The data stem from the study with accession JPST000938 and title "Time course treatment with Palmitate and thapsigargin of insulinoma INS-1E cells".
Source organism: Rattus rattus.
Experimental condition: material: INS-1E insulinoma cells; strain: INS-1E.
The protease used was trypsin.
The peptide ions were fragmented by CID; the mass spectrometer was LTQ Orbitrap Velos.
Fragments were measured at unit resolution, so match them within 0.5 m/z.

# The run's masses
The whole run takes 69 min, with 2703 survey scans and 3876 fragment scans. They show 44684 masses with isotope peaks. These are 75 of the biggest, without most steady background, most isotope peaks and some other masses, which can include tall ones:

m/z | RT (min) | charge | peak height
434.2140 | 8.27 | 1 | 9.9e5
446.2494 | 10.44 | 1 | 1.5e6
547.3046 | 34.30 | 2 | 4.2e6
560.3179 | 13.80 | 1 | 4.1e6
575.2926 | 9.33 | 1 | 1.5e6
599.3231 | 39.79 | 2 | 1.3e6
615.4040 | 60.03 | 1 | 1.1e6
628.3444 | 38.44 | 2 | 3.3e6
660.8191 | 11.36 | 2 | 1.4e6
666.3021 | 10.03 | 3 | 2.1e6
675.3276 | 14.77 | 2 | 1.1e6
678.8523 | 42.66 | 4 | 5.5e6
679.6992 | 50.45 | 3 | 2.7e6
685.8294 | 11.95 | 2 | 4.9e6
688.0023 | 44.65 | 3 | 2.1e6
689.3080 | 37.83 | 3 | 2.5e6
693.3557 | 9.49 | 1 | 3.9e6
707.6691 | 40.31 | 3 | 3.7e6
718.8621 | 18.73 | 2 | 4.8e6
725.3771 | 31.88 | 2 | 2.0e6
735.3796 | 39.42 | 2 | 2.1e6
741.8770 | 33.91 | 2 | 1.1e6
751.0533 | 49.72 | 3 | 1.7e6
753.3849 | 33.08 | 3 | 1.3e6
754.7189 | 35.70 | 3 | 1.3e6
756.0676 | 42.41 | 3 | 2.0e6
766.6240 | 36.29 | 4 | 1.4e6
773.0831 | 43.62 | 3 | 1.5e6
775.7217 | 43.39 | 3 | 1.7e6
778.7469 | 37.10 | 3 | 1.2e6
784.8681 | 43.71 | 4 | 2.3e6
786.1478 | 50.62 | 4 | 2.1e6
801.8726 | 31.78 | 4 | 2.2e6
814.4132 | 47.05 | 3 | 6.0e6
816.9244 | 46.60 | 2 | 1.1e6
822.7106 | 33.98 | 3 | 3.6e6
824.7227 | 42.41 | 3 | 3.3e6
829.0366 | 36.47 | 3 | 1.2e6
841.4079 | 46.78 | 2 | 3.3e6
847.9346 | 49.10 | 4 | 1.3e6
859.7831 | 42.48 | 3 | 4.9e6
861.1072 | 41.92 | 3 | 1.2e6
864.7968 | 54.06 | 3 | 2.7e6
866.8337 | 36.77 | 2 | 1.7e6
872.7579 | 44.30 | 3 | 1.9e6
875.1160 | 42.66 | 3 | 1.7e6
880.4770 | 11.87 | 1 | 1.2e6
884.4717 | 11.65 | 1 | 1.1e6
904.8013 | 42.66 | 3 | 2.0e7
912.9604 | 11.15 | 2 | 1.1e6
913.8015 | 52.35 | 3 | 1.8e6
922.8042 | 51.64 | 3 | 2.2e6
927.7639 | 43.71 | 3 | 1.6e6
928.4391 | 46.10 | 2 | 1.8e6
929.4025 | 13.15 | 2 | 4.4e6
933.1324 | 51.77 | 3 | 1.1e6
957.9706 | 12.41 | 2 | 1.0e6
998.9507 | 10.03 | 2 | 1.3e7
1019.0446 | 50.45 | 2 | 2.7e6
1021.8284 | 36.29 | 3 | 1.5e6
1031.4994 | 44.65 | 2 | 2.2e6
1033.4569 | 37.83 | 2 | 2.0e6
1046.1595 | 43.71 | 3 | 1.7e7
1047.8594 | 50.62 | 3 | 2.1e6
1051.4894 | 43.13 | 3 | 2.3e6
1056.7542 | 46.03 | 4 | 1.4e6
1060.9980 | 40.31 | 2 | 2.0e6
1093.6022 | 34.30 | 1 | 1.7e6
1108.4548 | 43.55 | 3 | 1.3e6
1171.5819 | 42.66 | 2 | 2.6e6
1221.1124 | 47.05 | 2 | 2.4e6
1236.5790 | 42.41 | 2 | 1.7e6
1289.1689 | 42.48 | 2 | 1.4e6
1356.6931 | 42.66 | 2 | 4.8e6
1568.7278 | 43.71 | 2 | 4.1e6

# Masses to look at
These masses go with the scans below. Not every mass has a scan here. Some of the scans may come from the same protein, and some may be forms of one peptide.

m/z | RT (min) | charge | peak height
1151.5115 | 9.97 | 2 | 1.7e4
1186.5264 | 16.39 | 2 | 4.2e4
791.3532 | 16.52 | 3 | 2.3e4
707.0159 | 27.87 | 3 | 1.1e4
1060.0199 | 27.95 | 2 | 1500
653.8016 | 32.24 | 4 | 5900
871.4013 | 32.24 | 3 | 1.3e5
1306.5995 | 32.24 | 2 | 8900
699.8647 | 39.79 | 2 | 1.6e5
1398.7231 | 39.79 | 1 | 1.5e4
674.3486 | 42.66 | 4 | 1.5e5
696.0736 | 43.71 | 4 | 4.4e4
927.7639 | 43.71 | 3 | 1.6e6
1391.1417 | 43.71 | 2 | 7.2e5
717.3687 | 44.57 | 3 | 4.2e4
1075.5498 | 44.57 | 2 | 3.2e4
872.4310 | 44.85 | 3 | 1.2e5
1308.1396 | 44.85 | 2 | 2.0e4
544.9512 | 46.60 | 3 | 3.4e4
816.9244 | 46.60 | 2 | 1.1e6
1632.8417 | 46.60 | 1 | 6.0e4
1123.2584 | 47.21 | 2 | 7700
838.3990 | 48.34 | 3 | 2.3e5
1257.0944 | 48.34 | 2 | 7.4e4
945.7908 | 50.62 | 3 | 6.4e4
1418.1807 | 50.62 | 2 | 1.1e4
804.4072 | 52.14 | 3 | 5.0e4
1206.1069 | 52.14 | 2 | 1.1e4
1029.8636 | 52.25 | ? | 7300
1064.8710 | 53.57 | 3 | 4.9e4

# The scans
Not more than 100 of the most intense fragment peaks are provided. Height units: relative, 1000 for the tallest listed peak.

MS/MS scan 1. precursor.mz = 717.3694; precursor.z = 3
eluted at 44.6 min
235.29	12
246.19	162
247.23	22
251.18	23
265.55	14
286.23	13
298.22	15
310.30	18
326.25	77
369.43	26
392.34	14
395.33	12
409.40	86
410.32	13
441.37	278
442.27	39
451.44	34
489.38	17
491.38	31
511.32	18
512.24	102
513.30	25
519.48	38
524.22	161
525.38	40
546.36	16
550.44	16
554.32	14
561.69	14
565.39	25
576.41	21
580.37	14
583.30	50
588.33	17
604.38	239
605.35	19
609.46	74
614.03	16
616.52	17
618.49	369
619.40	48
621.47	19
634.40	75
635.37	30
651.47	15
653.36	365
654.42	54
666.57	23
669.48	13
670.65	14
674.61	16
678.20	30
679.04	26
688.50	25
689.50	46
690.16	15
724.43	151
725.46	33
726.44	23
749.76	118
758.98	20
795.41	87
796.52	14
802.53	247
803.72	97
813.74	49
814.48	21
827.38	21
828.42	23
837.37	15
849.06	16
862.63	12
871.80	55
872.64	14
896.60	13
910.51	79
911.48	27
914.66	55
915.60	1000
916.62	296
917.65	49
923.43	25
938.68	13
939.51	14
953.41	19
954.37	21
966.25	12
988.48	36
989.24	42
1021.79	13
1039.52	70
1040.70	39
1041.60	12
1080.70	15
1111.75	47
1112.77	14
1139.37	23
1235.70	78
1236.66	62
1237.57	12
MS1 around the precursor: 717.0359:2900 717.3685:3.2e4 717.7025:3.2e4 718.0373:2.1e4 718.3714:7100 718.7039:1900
Assignments:
246.19	y2
409.40	y3
524.22	y4
653.36	y5
724.43	y6
795.41	y7
910.51	y8
1039.52	y9
1235.70	y11
618.49	y11^2+
758.98	y14^2+
519.48	b2
634.40	b3
802.53	b5
915.60	b6
1111.75	b8
749.76	b12^2+
491.38	a2
410.32	y3 isotope
525.38	y4 isotope
654.42	y5 isotope
725.46	y6 isotope
796.52	y7 isotope
803.72	b5 isotope
911.48	y8 isotope
916.62	b6 isotope
1040.70	y9 isotope
1112.77	b8 isotope
1236.66	y11 isotope
Likeliest peptide: [iTRAQ8plex]-TIDPALPVEDAAEDYAR (99%)

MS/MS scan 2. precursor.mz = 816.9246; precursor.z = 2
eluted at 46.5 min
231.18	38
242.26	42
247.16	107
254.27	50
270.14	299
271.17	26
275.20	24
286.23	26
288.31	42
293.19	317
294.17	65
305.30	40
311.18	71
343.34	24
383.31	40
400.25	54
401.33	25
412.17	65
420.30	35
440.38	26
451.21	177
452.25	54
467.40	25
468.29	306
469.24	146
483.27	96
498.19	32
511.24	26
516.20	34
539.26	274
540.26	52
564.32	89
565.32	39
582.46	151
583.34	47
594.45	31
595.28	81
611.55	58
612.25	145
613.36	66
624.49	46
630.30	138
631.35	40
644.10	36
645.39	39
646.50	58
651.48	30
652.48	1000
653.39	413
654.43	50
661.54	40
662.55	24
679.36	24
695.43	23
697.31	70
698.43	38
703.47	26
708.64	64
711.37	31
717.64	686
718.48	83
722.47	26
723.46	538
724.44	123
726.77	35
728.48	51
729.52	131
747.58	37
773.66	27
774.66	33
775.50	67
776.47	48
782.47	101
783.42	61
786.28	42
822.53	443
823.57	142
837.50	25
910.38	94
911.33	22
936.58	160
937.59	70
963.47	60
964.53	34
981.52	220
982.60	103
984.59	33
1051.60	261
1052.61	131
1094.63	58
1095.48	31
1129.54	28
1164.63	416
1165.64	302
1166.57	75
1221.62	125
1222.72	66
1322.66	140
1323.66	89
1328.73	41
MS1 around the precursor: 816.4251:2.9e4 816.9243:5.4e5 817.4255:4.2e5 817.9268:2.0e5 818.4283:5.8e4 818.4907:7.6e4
Assignments:
311.18	y2
412.17	y3
469.24	y4
582.46	y5
697.31	y6
910.38	y8
981.52	y9
1094.63	y10
1165.64	y11
468.29	b1
539.26	b2
652.48	b3
723.46	b4
822.53	b5
936.58	b6
1051.60	b7
1164.63	b8
1221.62	b9
1322.66	b10
293.19	y2-H2O
451.21	y4-H2O
564.32	y5-H2O
679.36	y6-H2O
963.47	y9-H2O
440.38	a1
624.49	a3
695.43	a4
452.25	y4-H2O isotope
540.26	b2 isotope
583.34	y5 isotope
653.39	b3 isotope
698.43	y6 isotope
724.44	b4 isotope
823.57	b5 isotope
911.33	y8 isotope
937.59	b6 isotope
982.60	y9 isotope
1052.61	b7 isotope
1095.48	y10 isotope
1166.57	y11 isotope
1222.72	b9 isotope
1323.66	b10 isotope
Likeliest peptide: [iTRAQ8plex]-YAIAVNDLGTEY (99%)

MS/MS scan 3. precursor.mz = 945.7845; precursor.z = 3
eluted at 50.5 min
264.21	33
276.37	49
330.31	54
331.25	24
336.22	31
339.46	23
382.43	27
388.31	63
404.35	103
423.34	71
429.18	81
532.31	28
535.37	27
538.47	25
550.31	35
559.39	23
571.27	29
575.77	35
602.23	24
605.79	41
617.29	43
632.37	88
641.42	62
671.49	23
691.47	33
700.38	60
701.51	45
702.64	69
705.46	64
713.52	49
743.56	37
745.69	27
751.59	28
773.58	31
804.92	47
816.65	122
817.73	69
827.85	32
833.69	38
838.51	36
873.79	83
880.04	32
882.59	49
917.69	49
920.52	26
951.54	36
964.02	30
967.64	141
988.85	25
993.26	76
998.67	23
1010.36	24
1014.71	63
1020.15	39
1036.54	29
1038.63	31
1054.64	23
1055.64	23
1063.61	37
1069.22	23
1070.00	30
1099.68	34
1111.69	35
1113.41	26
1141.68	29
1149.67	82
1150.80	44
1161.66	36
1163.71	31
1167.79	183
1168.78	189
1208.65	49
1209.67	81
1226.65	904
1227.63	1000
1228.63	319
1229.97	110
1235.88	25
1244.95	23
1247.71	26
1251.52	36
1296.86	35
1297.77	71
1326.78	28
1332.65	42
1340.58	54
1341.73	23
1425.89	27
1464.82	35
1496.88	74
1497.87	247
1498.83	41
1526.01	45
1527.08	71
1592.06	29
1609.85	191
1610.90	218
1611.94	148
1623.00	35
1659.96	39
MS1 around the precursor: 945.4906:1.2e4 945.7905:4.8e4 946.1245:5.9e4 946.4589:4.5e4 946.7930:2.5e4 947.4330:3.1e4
Assignments:
276.37	y2
423.34	y3
1014.71	y8
1226.65	y10
691.47	b3
838.51	b4
967.64	b5
1054.64	b6
1167.79	b7
1296.86	b8
1425.89	b9
1496.88	b10
1609.85	b11
1209.67	y10-NH3
1149.67	b7-H2O
1150.80	b7-H2O isotope
1610.90	b11 isotope
Likeliest peptide: [iTRAQ8plex]-QEEFESIEEALPDTDVLYM[Oxidation]TR (90%)

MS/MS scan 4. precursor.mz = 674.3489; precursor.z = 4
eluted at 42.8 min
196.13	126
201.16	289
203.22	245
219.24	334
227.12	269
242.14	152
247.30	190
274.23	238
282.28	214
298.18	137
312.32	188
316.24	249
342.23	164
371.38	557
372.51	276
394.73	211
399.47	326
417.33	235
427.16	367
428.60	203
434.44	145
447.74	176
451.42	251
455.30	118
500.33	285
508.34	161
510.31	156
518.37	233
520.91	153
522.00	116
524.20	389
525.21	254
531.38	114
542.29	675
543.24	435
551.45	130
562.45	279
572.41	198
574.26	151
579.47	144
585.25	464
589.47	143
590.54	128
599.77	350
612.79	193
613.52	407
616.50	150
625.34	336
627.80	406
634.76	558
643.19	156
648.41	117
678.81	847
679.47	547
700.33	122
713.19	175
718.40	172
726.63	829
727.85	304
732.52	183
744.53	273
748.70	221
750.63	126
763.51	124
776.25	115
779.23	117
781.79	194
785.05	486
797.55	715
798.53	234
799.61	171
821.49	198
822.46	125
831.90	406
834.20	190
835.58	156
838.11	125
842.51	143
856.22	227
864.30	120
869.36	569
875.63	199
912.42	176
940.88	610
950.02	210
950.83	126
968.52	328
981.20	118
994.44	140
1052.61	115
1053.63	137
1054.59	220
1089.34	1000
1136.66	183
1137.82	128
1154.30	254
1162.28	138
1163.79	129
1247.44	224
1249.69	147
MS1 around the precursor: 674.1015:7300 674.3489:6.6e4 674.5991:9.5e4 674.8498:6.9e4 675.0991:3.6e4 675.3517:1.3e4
Assignments:
203.22	y2
274.23	y3
371.38	y4
518.37	y5
589.47	y6
700.33	y7
797.55	y8
912.42	y9
520.91	b4^2+
599.77	b6^2+
678.81	b8^2+
785.05	b10^2+
1053.63	b15^2+
1089.34	b16^2+
500.33	y5-H2O
798.53	y8 isotope
Likeliest peptide: [iTRAQ8plex]-TDK[iTRAQ8plex]SSASAPDVDDPE[Dehydrated]AFPALA (30%) or [iTRAQ8plex]-TDK[iTRAQ8plex]SSASAPDVDD[Dehydrated]PEAFPALA (30%) or [iTRAQ8plex]-TDK[iTRAQ8plex]SSASAPDVD[Dehydrated]DPEAFPALA (25%)

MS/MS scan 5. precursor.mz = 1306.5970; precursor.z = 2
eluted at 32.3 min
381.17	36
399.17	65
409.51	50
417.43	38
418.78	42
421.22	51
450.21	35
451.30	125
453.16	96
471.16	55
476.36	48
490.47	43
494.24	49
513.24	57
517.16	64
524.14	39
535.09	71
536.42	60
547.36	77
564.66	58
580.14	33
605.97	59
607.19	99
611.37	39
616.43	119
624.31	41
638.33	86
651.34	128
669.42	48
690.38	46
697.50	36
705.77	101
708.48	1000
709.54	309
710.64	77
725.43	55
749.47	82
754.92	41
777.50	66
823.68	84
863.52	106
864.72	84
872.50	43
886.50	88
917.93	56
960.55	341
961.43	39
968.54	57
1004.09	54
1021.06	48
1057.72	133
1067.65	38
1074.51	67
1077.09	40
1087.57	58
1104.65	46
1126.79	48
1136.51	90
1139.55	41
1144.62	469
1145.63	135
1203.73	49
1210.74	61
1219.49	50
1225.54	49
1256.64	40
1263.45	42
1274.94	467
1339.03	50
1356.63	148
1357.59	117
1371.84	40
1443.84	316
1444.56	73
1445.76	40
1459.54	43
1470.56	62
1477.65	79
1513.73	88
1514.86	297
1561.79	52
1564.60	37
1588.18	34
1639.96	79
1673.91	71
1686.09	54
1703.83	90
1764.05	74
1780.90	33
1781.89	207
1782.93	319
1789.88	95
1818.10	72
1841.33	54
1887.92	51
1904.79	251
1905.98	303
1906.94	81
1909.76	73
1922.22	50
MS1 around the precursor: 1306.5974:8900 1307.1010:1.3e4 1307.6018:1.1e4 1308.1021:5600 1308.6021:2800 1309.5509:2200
Assignments:
451.30	y1
611.37	y2
708.48	y3
823.68	y4
960.55	y5
1057.72	y6
1144.62	y7
1356.63	y9
1443.84	y10
1514.86	y11
1781.89	y14
1004.09	y16^2+
535.09	b4
1256.64	b12
1789.88	b17
1904.79	b18
690.38	y3-H2O
1764.05	y14-H2O
517.16	b4-H2O
968.54	b9-NH3
1887.92	b18-NH3
709.54	y3 isotope
961.43	y5 isotope
1145.63	y7 isotope
1357.59	y9 isotope
1905.98	b18 isotope
Likeliest peptide: [Acetyl]-M[Oxidation]ETDAPQPGLASPDSPHDPC[Carbamidomethyl]K[iTRAQ8plex] (99%)

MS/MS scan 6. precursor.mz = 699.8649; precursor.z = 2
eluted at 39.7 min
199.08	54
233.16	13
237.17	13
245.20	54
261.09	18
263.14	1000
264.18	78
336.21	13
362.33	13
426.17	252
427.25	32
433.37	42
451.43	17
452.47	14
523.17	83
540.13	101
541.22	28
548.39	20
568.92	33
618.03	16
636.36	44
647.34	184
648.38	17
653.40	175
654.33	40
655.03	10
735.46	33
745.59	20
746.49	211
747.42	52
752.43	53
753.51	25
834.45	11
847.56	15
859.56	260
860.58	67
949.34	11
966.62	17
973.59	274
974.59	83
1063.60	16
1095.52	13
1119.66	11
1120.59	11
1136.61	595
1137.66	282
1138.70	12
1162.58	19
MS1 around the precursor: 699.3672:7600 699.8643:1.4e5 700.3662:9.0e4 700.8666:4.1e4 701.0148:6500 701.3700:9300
Assignments:
263.14	y2
426.17	y3
540.13	y4
653.40	y5
752.43	y6
433.37	b1
647.34	b3
746.49	b4
859.56	b5
973.59	b6
1136.61	b7
245.20	y2-H2O
523.17	y4-NH3
636.36	y5-NH3
735.46	y6-NH3
427.25	y3 isotope
541.22	y4 isotope
648.38	b3 isotope
654.33	y5 isotope
747.42	b4 isotope
753.51	y6 isotope
860.58	b5 isotope
974.59	b6 isotope
1137.66	b7 isotope
Likeliest peptide: [iTRAQ8plex]-QDVVLNYPM[Oxidation] (99%)

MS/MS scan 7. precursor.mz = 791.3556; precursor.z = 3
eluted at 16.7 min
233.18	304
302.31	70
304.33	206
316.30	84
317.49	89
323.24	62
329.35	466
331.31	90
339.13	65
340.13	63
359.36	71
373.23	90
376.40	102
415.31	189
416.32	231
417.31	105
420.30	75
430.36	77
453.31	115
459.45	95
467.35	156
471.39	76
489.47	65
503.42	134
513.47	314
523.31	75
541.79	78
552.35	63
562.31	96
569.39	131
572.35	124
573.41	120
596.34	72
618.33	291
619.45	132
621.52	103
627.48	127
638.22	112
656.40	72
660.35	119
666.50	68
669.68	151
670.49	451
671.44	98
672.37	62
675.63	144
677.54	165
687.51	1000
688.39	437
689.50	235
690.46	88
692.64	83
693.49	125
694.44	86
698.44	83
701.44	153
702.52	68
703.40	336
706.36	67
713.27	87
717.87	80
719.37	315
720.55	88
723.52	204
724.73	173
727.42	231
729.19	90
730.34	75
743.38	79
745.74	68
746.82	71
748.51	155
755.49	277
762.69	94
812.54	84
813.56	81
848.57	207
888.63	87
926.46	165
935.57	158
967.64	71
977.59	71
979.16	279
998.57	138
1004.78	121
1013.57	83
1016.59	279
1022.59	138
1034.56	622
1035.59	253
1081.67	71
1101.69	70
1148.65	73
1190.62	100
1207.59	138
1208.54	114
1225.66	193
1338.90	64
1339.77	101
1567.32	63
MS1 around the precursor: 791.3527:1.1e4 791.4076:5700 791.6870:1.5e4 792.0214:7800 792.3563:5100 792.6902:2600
Assignments:
329.35	y3
416.32	y4
503.42	y5
618.33	y6
719.37	y7
848.57	y8
977.59	y9
489.47	y9^2+
1034.56	y10
703.40	y14^2+
376.40	b1
523.31	b2
723.52	b4
967.64	b6
1081.67	b7
1225.66	b9
1338.90	b10
698.44	b11^2+
935.57	b15^2+
979.16	b16^2+
1022.59	b17^2+
701.44	y7-H2O
1207.59	b9-H2O
926.46	b15-H2O^2+
1013.57	b17-H2O^2+
619.45	y6 isotope
702.52	y7-H2O isotope
720.55	y7 isotope
1035.59	y10 isotope
1208.54	b9-H2O isotope
Likeliest peptide: [iTRAQ8plex]-AM[Oxidation]AEEDNGSIGEETDSSPGR (99%)

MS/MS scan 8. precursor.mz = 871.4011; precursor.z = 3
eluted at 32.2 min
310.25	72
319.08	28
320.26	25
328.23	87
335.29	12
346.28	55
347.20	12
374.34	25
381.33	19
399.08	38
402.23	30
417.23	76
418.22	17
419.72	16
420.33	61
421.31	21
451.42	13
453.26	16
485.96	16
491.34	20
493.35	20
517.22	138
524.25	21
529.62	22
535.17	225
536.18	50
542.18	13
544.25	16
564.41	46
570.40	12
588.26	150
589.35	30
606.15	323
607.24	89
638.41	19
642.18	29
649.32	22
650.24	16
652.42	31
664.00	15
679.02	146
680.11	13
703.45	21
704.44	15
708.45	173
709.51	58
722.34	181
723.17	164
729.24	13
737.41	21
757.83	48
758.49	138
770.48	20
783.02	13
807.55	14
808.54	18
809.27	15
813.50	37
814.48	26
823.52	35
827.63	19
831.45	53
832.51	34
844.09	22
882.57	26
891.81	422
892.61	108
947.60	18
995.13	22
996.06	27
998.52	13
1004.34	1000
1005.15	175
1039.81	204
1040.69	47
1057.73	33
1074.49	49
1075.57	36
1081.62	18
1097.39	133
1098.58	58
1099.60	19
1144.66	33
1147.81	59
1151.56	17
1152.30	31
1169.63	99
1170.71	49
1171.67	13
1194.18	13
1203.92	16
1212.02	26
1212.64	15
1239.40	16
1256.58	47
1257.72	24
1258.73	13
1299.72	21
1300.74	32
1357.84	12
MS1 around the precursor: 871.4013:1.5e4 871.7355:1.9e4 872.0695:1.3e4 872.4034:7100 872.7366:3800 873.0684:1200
Same neutral mass as scan 5, in a different charge state and at about the same time. Shared peaks include that scan's b4, b12, y3, y4, y6, y7 and y16^2+.
Assignments:
708.45	y3
823.52	y4
1057.73	y6
1144.66	y7
679.02	y9^2+
722.34	y10^2+
757.83	y11^2+
891.81	y14^2+
1004.34	y16^2+
1039.81	y17^2+
1097.39	y18^2+
1147.81	y19^2+
319.08	b2
420.33	b3
535.17	b4
606.15	b5
703.45	b6
831.45	b7
1169.63	b11
1256.58	b12
402.23	b3-H2O
517.22	b4-H2O
588.26	b5-H2O
421.31	b3 isotope
536.18	b4 isotope
589.35	b5-H2O isotope
607.24	b5 isotope
709.51	y3 isotope
832.51	b7 isotope
1170.71	b11 isotope
1257.72	b12 isotope
Likeliest peptide: [Acetyl]-M[Oxidation]ETDAPQPGLASPDSPHDPC[Carbamidomethyl]K[iTRAQ8plex] (99%)

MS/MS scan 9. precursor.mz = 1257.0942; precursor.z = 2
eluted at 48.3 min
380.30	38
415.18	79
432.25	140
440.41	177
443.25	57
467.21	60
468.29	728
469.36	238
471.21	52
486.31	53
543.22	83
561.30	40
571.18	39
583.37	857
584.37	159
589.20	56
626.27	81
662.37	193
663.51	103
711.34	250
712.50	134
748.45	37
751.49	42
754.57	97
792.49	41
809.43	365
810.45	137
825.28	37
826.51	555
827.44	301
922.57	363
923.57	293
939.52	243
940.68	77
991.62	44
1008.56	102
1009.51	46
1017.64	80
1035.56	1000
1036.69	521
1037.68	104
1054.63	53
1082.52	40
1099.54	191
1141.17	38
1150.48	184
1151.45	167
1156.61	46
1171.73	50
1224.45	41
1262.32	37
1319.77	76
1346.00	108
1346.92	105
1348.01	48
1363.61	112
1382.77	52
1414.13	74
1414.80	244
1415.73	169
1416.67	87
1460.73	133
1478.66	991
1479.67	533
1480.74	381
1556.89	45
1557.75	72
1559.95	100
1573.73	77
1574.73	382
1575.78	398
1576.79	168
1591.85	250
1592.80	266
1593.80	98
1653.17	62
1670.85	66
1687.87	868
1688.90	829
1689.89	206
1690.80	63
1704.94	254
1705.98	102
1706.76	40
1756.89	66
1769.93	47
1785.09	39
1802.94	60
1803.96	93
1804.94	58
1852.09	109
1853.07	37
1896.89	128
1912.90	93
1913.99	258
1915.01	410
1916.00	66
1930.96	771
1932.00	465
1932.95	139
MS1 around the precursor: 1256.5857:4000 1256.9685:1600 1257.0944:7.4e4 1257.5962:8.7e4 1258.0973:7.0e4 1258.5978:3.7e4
Assignments:
432.25	y3
561.30	y4
662.37	y5
809.43	y6
922.57	y7
1035.56	y8
1414.80	y11
1574.73	y12
1687.87	y13
1802.94	y14
1930.96	y15
468.29	b1
583.37	b2
711.34	b3
826.51	b4
939.52	b5
1099.54	b6
1363.61	b8
1478.66	b9
1591.85	b10
1704.94	b11
1852.09	b12
415.18	y3-NH3
792.49	y6-NH3
1017.64	y8-H2O
1556.89	y12-H2O
1557.75	y12-NH3
1670.85	y13-NH3
1912.90	y15-H2O
1913.99	y15-NH3
1082.52	b6-NH3
1460.73	b9-H2O
1573.73	b10-H2O
440.41	a1
469.36	b1 isotope
584.37	b2 isotope
663.51	y5 isotope
712.50	b3 isotope
810.45	y6 isotope
827.44	b4 isotope
940.68	b5 isotope
1036.69	y8 isotope
1415.73	y11 isotope
1479.67	b9 isotope
1575.78	y12 isotope
1592.80	b10 isotope
1688.90	y13 isotope
1705.98	b11 isotope
1853.07	b12 isotope
1932.00	y15 isotope
Likeliest peptide: [iTRAQ8plex]-YDQDLC[Carbamidomethyl]YTDILFTEQER (99%)

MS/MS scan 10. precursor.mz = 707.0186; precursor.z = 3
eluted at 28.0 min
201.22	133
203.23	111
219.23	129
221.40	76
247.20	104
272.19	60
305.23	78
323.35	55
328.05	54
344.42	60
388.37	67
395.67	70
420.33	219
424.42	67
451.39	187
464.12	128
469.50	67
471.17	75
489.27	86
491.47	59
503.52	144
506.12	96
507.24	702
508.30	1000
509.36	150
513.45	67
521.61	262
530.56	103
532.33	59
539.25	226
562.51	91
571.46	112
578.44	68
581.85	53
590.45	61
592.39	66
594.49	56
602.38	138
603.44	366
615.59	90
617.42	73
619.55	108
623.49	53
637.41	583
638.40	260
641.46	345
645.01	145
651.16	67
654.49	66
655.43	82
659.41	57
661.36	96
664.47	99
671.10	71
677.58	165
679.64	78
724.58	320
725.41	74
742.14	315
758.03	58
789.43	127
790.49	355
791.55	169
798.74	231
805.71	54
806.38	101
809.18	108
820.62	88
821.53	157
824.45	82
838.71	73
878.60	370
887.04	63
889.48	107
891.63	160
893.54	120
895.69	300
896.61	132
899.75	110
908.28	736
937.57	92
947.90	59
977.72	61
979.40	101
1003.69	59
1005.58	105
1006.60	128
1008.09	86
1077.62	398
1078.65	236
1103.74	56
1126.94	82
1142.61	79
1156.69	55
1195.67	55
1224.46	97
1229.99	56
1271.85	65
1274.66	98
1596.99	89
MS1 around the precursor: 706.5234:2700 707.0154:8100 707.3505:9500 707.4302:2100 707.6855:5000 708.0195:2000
Assignments:
451.39	y1
508.30	y2
637.41	y3
724.58	y4
838.71	y5
895.69	y6
420.33	b1
507.24	b2
661.36	b4
790.49	b5
891.63	b6
1006.60	b7
1077.62	b8
539.25	b8^2+
1224.46	b9
641.46	b10^2+
742.14	b12^2+
806.38	b13^2+
491.47	y2-NH3
619.55	y3-H2O
820.62	y5-H2O
821.53	y5-NH3
878.60	y6-NH3
489.27	b2-H2O
530.56	b8-H2O^2+
509.36	y2 isotope
638.40	y3 isotope
725.41	y4 isotope
791.55	b5 isotope
896.61	y6 isotope
1078.65	b8 isotope
Likeliest peptide: [iTRAQ8plex]-DSPGETDAFGNSEGK[iTRAQ8plex] (99%)

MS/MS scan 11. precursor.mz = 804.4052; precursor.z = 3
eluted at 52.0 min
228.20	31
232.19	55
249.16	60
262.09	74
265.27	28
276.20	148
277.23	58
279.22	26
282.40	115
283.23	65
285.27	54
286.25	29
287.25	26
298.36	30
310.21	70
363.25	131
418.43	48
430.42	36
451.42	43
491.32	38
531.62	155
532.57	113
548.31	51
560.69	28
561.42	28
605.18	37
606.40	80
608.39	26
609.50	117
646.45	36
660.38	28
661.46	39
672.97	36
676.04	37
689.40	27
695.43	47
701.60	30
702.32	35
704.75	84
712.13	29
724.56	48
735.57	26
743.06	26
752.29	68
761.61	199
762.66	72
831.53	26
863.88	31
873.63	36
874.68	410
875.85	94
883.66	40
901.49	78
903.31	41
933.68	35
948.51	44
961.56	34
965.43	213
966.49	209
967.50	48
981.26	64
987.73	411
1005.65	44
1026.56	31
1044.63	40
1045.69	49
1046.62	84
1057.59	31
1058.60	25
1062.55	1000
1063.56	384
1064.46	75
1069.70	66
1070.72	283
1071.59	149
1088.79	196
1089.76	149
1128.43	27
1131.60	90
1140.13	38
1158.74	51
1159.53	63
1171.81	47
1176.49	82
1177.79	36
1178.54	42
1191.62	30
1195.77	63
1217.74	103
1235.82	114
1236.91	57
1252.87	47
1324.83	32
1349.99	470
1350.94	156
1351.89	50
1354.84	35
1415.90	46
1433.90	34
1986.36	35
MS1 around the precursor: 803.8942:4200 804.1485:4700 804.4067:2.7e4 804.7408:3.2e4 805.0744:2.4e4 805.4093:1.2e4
Assignments:
276.20	y2
491.32	y4
606.40	y5
965.43	y8
1062.55	y9
1176.49	y10
883.66	y15^2+
418.43	b1
646.45	b3
761.61	b4
874.68	b5
987.73	b6
1088.79	b7
1235.82	b8
1349.99	b9
948.51	y8-NH3
1070.72	b7-H2O
1217.74	b8-H2O
531.62	b2 or y9^2+
762.66	b4 isotope
875.85	b5 isotope
1063.56	y9 isotope
1071.59	b7-H2O isotope
1089.76	b7 isotope
1236.91	b8 isotope
1350.94	b9 isotope
Likeliest peptide: [iTRAQ8plex]-LLDDIITFNPPDM[Oxidation]DSQTR (99%)

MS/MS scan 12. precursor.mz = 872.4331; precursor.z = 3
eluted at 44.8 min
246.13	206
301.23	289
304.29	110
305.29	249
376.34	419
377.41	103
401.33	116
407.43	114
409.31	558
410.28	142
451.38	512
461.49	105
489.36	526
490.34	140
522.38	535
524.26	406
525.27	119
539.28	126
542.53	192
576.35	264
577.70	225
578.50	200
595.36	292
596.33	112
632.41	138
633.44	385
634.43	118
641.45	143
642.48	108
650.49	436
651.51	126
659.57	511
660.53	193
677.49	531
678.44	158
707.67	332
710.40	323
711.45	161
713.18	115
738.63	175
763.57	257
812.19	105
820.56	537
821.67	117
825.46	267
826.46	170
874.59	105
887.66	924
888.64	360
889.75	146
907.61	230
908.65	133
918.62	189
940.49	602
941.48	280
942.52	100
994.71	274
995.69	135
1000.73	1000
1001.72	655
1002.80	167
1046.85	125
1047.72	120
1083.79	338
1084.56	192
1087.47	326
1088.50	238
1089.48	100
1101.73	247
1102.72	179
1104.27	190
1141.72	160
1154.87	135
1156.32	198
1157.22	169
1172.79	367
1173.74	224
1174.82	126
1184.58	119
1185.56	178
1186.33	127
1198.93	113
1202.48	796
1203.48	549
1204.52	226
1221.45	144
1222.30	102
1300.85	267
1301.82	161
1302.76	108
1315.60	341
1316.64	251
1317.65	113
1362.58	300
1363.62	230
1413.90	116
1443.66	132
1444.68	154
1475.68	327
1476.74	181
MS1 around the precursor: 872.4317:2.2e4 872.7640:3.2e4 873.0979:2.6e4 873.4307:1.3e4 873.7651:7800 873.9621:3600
Assignments:
246.13	y2
409.31	y3
524.26	y4
595.36	y5
710.40	y6
825.46	y7
940.49	y8
1087.47	y9
1202.48	y10
1315.60	y11
1443.66	y12
376.34	b1
489.36	b2
576.35	b3
677.49	b4
887.66	b6
1000.73	b7
1101.73	b8
1172.79	b9
1300.85	b10
1413.90	b11
707.67	b11^2+
1046.85	b17^2+
1104.27	b18^2+
1221.45	b20^2+
1083.79	b8-H2O
461.49	a2
1185.56	b19^2+ or y10-NH3
377.41	b1 isotope
410.28	y3 isotope
490.34	b2 isotope
525.27	y4 isotope
596.33	y5 isotope
678.44	b4 isotope
711.45	y6 isotope
826.46	y7 isotope
888.64	b6 isotope
941.48	y8 isotope
1001.72	b7 isotope
1088.50	y9 isotope
1102.72	b8 isotope
1173.74	b9 isotope
1203.48	y10 isotope
1301.82	b10 isotope
1316.64	y11 isotope
Likeliest peptide: [iTRAQ8plex]-AISTPIITAQLDM[Oxidation]DDDADYAR (99%)

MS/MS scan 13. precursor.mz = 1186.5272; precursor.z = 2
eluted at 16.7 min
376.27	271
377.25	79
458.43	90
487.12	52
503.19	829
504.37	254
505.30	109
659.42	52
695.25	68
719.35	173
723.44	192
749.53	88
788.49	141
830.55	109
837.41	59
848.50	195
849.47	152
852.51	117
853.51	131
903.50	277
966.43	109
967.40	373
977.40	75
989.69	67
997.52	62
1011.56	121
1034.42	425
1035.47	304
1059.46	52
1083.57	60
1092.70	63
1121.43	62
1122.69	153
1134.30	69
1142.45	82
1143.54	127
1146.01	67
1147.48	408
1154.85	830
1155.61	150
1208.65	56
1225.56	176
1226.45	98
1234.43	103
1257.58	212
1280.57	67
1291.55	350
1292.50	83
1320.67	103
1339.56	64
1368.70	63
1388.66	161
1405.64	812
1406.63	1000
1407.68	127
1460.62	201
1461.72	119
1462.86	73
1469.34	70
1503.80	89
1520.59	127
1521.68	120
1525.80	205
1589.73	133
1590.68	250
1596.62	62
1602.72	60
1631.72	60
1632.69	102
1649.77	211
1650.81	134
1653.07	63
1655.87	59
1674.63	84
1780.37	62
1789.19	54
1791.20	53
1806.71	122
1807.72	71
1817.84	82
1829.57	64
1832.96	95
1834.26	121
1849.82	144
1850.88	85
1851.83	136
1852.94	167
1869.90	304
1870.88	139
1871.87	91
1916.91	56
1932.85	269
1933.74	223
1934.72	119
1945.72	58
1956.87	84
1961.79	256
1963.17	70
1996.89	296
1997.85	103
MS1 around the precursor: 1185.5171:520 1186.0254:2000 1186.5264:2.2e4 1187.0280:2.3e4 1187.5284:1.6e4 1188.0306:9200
The same neutral mass as scan 7, in a different charge state and at about the same time. The peaks in common include scan 7's b4, b6, b9, y5, y7, y8, y9 and y10.
Assignments:
503.19	y5
719.35	y7
848.50	y8
977.40	y9
1034.42	y10
1147.48	y11
1234.43	y12
1291.55	y13
1405.64	y14
1520.59	y15
1649.77	y16
1849.82	y18
1996.89	y19
376.27	b1
723.44	b4
852.51	b5
967.40	b6
1225.56	b9
1869.90	b15
1956.87	b16
1388.66	y14-NH3
1631.72	y16-H2O
1632.69	y16-NH3
1121.43	b8-NH3
1208.65	b9-NH3
1320.67	b10-H2O
1851.83	b15-H2O
695.25	a4
377.25	b1 isotope
504.37	y5 isotope
1035.47	y10 isotope
1226.45	b9 isotope
1292.50	y13 isotope
1521.68	y15 isotope
1650.81	y16 isotope
1850.88	y18 isotope
1852.94	b15-H2O isotope
1870.88	b15 isotope
1997.85	y19 isotope
Likeliest peptide: [iTRAQ8plex]-AM[Oxidation]AEEDNGSIGEETDSSPGR (99%)

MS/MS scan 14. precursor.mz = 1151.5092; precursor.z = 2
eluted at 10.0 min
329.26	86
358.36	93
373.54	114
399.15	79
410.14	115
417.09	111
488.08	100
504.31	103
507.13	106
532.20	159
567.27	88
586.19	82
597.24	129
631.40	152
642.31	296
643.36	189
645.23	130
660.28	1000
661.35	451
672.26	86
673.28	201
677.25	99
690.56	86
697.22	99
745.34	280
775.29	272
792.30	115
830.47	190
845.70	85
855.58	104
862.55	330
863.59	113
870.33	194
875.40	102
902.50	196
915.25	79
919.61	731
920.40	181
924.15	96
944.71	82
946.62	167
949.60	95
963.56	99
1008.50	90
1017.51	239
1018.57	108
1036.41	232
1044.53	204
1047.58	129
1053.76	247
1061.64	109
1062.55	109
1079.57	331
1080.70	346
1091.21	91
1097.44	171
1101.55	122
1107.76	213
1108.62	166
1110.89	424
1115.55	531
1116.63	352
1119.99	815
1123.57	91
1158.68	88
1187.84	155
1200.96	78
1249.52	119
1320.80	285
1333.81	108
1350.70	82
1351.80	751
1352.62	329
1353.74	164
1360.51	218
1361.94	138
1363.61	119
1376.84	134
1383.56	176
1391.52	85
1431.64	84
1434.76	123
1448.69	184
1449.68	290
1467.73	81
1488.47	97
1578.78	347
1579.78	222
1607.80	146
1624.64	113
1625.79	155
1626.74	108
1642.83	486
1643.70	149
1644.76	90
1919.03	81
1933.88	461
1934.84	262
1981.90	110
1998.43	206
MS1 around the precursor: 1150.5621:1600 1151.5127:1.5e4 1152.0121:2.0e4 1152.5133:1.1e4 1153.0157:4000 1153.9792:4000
Assignments:
532.20	y5
660.28	y6
775.29	y7
862.55	y8
919.61	y9
1351.80	y10
1383.56	b9
1642.83	b12
902.50	y9-NH3
1333.81	y10-H2O
1624.64	b12-H2O
1625.79	b12-NH3
1981.90	b16-H2O
661.35	y6 isotope
863.59	y8 isotope
1352.62	y10 isotope
1626.74	b12-NH3 isotope
1643.70	b12 isotope
Likeliest peptide: [Acetyl]-M[Oxidation]ENSDSNDK[iTRAQ8plex]GSDQSAAQR (90%)

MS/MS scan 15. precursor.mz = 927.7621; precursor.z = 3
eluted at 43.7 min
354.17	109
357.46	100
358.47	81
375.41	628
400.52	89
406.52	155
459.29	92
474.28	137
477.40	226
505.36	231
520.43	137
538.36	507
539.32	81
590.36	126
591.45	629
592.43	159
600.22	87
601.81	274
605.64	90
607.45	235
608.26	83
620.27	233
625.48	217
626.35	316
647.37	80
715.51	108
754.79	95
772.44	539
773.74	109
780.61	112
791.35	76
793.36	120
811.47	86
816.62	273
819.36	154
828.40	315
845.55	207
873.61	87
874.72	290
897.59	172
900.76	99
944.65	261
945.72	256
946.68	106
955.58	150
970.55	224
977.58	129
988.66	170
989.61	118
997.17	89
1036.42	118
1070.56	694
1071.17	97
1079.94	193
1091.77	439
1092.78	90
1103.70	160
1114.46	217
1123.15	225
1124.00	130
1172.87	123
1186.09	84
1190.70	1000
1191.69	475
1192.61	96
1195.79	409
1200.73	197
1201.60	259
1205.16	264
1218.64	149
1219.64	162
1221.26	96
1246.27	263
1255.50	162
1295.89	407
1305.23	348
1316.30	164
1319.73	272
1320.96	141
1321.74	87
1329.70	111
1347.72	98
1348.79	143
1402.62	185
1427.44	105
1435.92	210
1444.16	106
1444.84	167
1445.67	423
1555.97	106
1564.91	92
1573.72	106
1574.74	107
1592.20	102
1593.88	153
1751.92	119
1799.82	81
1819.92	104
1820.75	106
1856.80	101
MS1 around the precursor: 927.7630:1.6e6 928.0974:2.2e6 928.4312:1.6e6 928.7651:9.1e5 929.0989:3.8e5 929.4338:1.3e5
Assignments:
375.41	y3
538.36	y4
625.48	y5
772.44	y6
873.61	y7
988.66	y8
1103.70	y9
1218.64	y10
1347.72	y11
406.52	b1
477.40	b2
591.45	b3
816.62	b5
944.65	b6
1091.77	b7
1190.70	b8
1319.73	b9
897.59	b13^2+
520.43	y4-H2O
607.45	y5-H2O
970.55	y8-H2O
459.29	b2-H2O
539.32	y4 isotope
592.43	b3 isotope
608.26	y5-H2O isotope
989.61	y8 isotope
1092.78	b7 isotope
1191.69	b8 isotope
Likeliest peptide: [iTRAQ8plex]-TANPQQFVEDEDDDTFSYTVR (99%)

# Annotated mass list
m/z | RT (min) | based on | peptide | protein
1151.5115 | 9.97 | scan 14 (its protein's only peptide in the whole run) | [Acetyl]-M[Oxidation]ENSDSNDK[iTRAQ8plex]GSDQSAAQR | Rlim (rests on one peptide)
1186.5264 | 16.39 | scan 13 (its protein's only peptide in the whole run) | [iTRAQ8plex]-AM[Oxidation]AEEDNGSIGEETDSSPGR | Stim1 (rests on one peptide)
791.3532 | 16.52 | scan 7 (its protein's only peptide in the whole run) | [iTRAQ8plex]-AM[Oxidation]AEEDNGSIGEETDSSPGR | Stim1 (rests on one peptide)
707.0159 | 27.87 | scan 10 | [iTRAQ8plex]-DSPGETDAFGNSEGK[iTRAQ8plex] | Gls
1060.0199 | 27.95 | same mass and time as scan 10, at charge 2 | [iTRAQ8plex]-DSPGETDAFGNSEGK[iTRAQ8plex] | Gls
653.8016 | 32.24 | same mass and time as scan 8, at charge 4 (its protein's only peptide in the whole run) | [Acetyl]-M[Oxidation]ETDAPQPGLASPDSPHDPC[Carbamidomethyl]K[iTRAQ8plex] | Msi1 (rests on one peptide)
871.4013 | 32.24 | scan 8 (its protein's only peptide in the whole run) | [Acetyl]-M[Oxidation]ETDAPQPGLASPDSPHDPC[Carbamidomethyl]K[iTRAQ8plex] | Msi1 (rests on one peptide)
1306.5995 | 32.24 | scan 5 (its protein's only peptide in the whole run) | [Acetyl]-M[Oxidation]ETDAPQPGLASPDSPHDPC[Carbamidomethyl]K[iTRAQ8plex] | Msi1 (rests on one peptide)
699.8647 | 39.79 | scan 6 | [iTRAQ8plex]-QDVVLNYPM[Oxidation] | Eftud2
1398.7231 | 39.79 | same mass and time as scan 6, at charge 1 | [iTRAQ8plex]-QDVVLNYPM[Oxidation] | Eftud2
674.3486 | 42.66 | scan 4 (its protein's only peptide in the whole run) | [iTRAQ8plex]-TDK[iTRAQ8plex]SSASAPDVDDPE[Dehydrated]AFPALA (only a guess) | Serbp1, if the peptide is right (rests on one peptide)
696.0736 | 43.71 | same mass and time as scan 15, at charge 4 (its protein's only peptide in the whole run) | [iTRAQ8plex]-TANPQQFVEDEDDDTFSYTVR | Ipo9 (rests on one peptide)
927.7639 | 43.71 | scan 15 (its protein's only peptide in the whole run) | [iTRAQ8plex]-TANPQQFVEDEDDDTFSYTVR | Ipo9 (rests on one peptide)
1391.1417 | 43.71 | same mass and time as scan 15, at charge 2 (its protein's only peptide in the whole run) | [iTRAQ8plex]-TANPQQFVEDEDDDTFSYTVR | Ipo9 (rests on one peptide)
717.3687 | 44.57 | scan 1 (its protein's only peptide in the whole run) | [iTRAQ8plex]-TIDPALPVEDAAEDYAR | Pgls (rests on one peptide)
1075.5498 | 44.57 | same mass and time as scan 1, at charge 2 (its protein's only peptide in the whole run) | [iTRAQ8plex]-TIDPALPVEDAAEDYAR | Pgls (rests on one peptide)
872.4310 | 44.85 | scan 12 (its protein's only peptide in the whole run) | [iTRAQ8plex]-AISTPIITAQLDM[Oxidation]DDDADYAR | Polr3a (rests on one peptide)
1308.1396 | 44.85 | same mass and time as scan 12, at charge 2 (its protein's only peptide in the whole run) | [iTRAQ8plex]-AISTPIITAQLDM[Oxidation]DDDADYAR | Polr3a (rests on one peptide)
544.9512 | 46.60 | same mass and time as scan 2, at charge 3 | [iTRAQ8plex]-YAIAVNDLGTEY | Gls
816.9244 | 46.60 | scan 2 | [iTRAQ8plex]-YAIAVNDLGTEY | Gls
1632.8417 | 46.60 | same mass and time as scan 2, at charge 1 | [iTRAQ8plex]-YAIAVNDLGTEY | Gls
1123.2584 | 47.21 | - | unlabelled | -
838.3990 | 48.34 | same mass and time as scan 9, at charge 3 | [iTRAQ8plex]-YDQDLC[Carbamidomethyl]YTDILFTEQER | Eftud2
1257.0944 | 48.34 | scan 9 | [iTRAQ8plex]-YDQDLC[Carbamidomethyl]YTDILFTEQER | Eftud2
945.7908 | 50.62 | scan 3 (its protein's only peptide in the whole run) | [iTRAQ8plex]-QEEFESIEEALPDTDVLYM[Oxidation]TR | Cad (rests on one peptide)
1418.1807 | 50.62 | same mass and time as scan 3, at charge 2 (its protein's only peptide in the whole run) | [iTRAQ8plex]-QEEFESIEEALPDTDVLYM[Oxidation]TR | Cad (rests on one peptide)
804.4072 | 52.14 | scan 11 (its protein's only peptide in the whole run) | [iTRAQ8plex]-LLDDIITFNPPDM[Oxidation]DSQTR | Epg5 (rests on one peptide)
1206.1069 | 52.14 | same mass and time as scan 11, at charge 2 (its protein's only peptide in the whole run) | [iTRAQ8plex]-LLDDIITFNPPDM[Oxidation]DSQTR | Epg5 (rests on one peptide)
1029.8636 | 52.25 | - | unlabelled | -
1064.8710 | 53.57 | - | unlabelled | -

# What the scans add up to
- Scans 2 and 10: 2 peptides of Glutaminase kidney isoform, mitochondrial (Gls, P13264, Rattus norvegicus). These scans cover residues 112-126 and 298-309 of its 674 residues.
- Scans 6 and 9: 2 peptides of 116 kDa U5 small nuclear ribonucleoprotein component (Eftud2, F1LM66, Rattus norvegicus). These scans cover residues 158-174 and 961-969 of its 969 residues.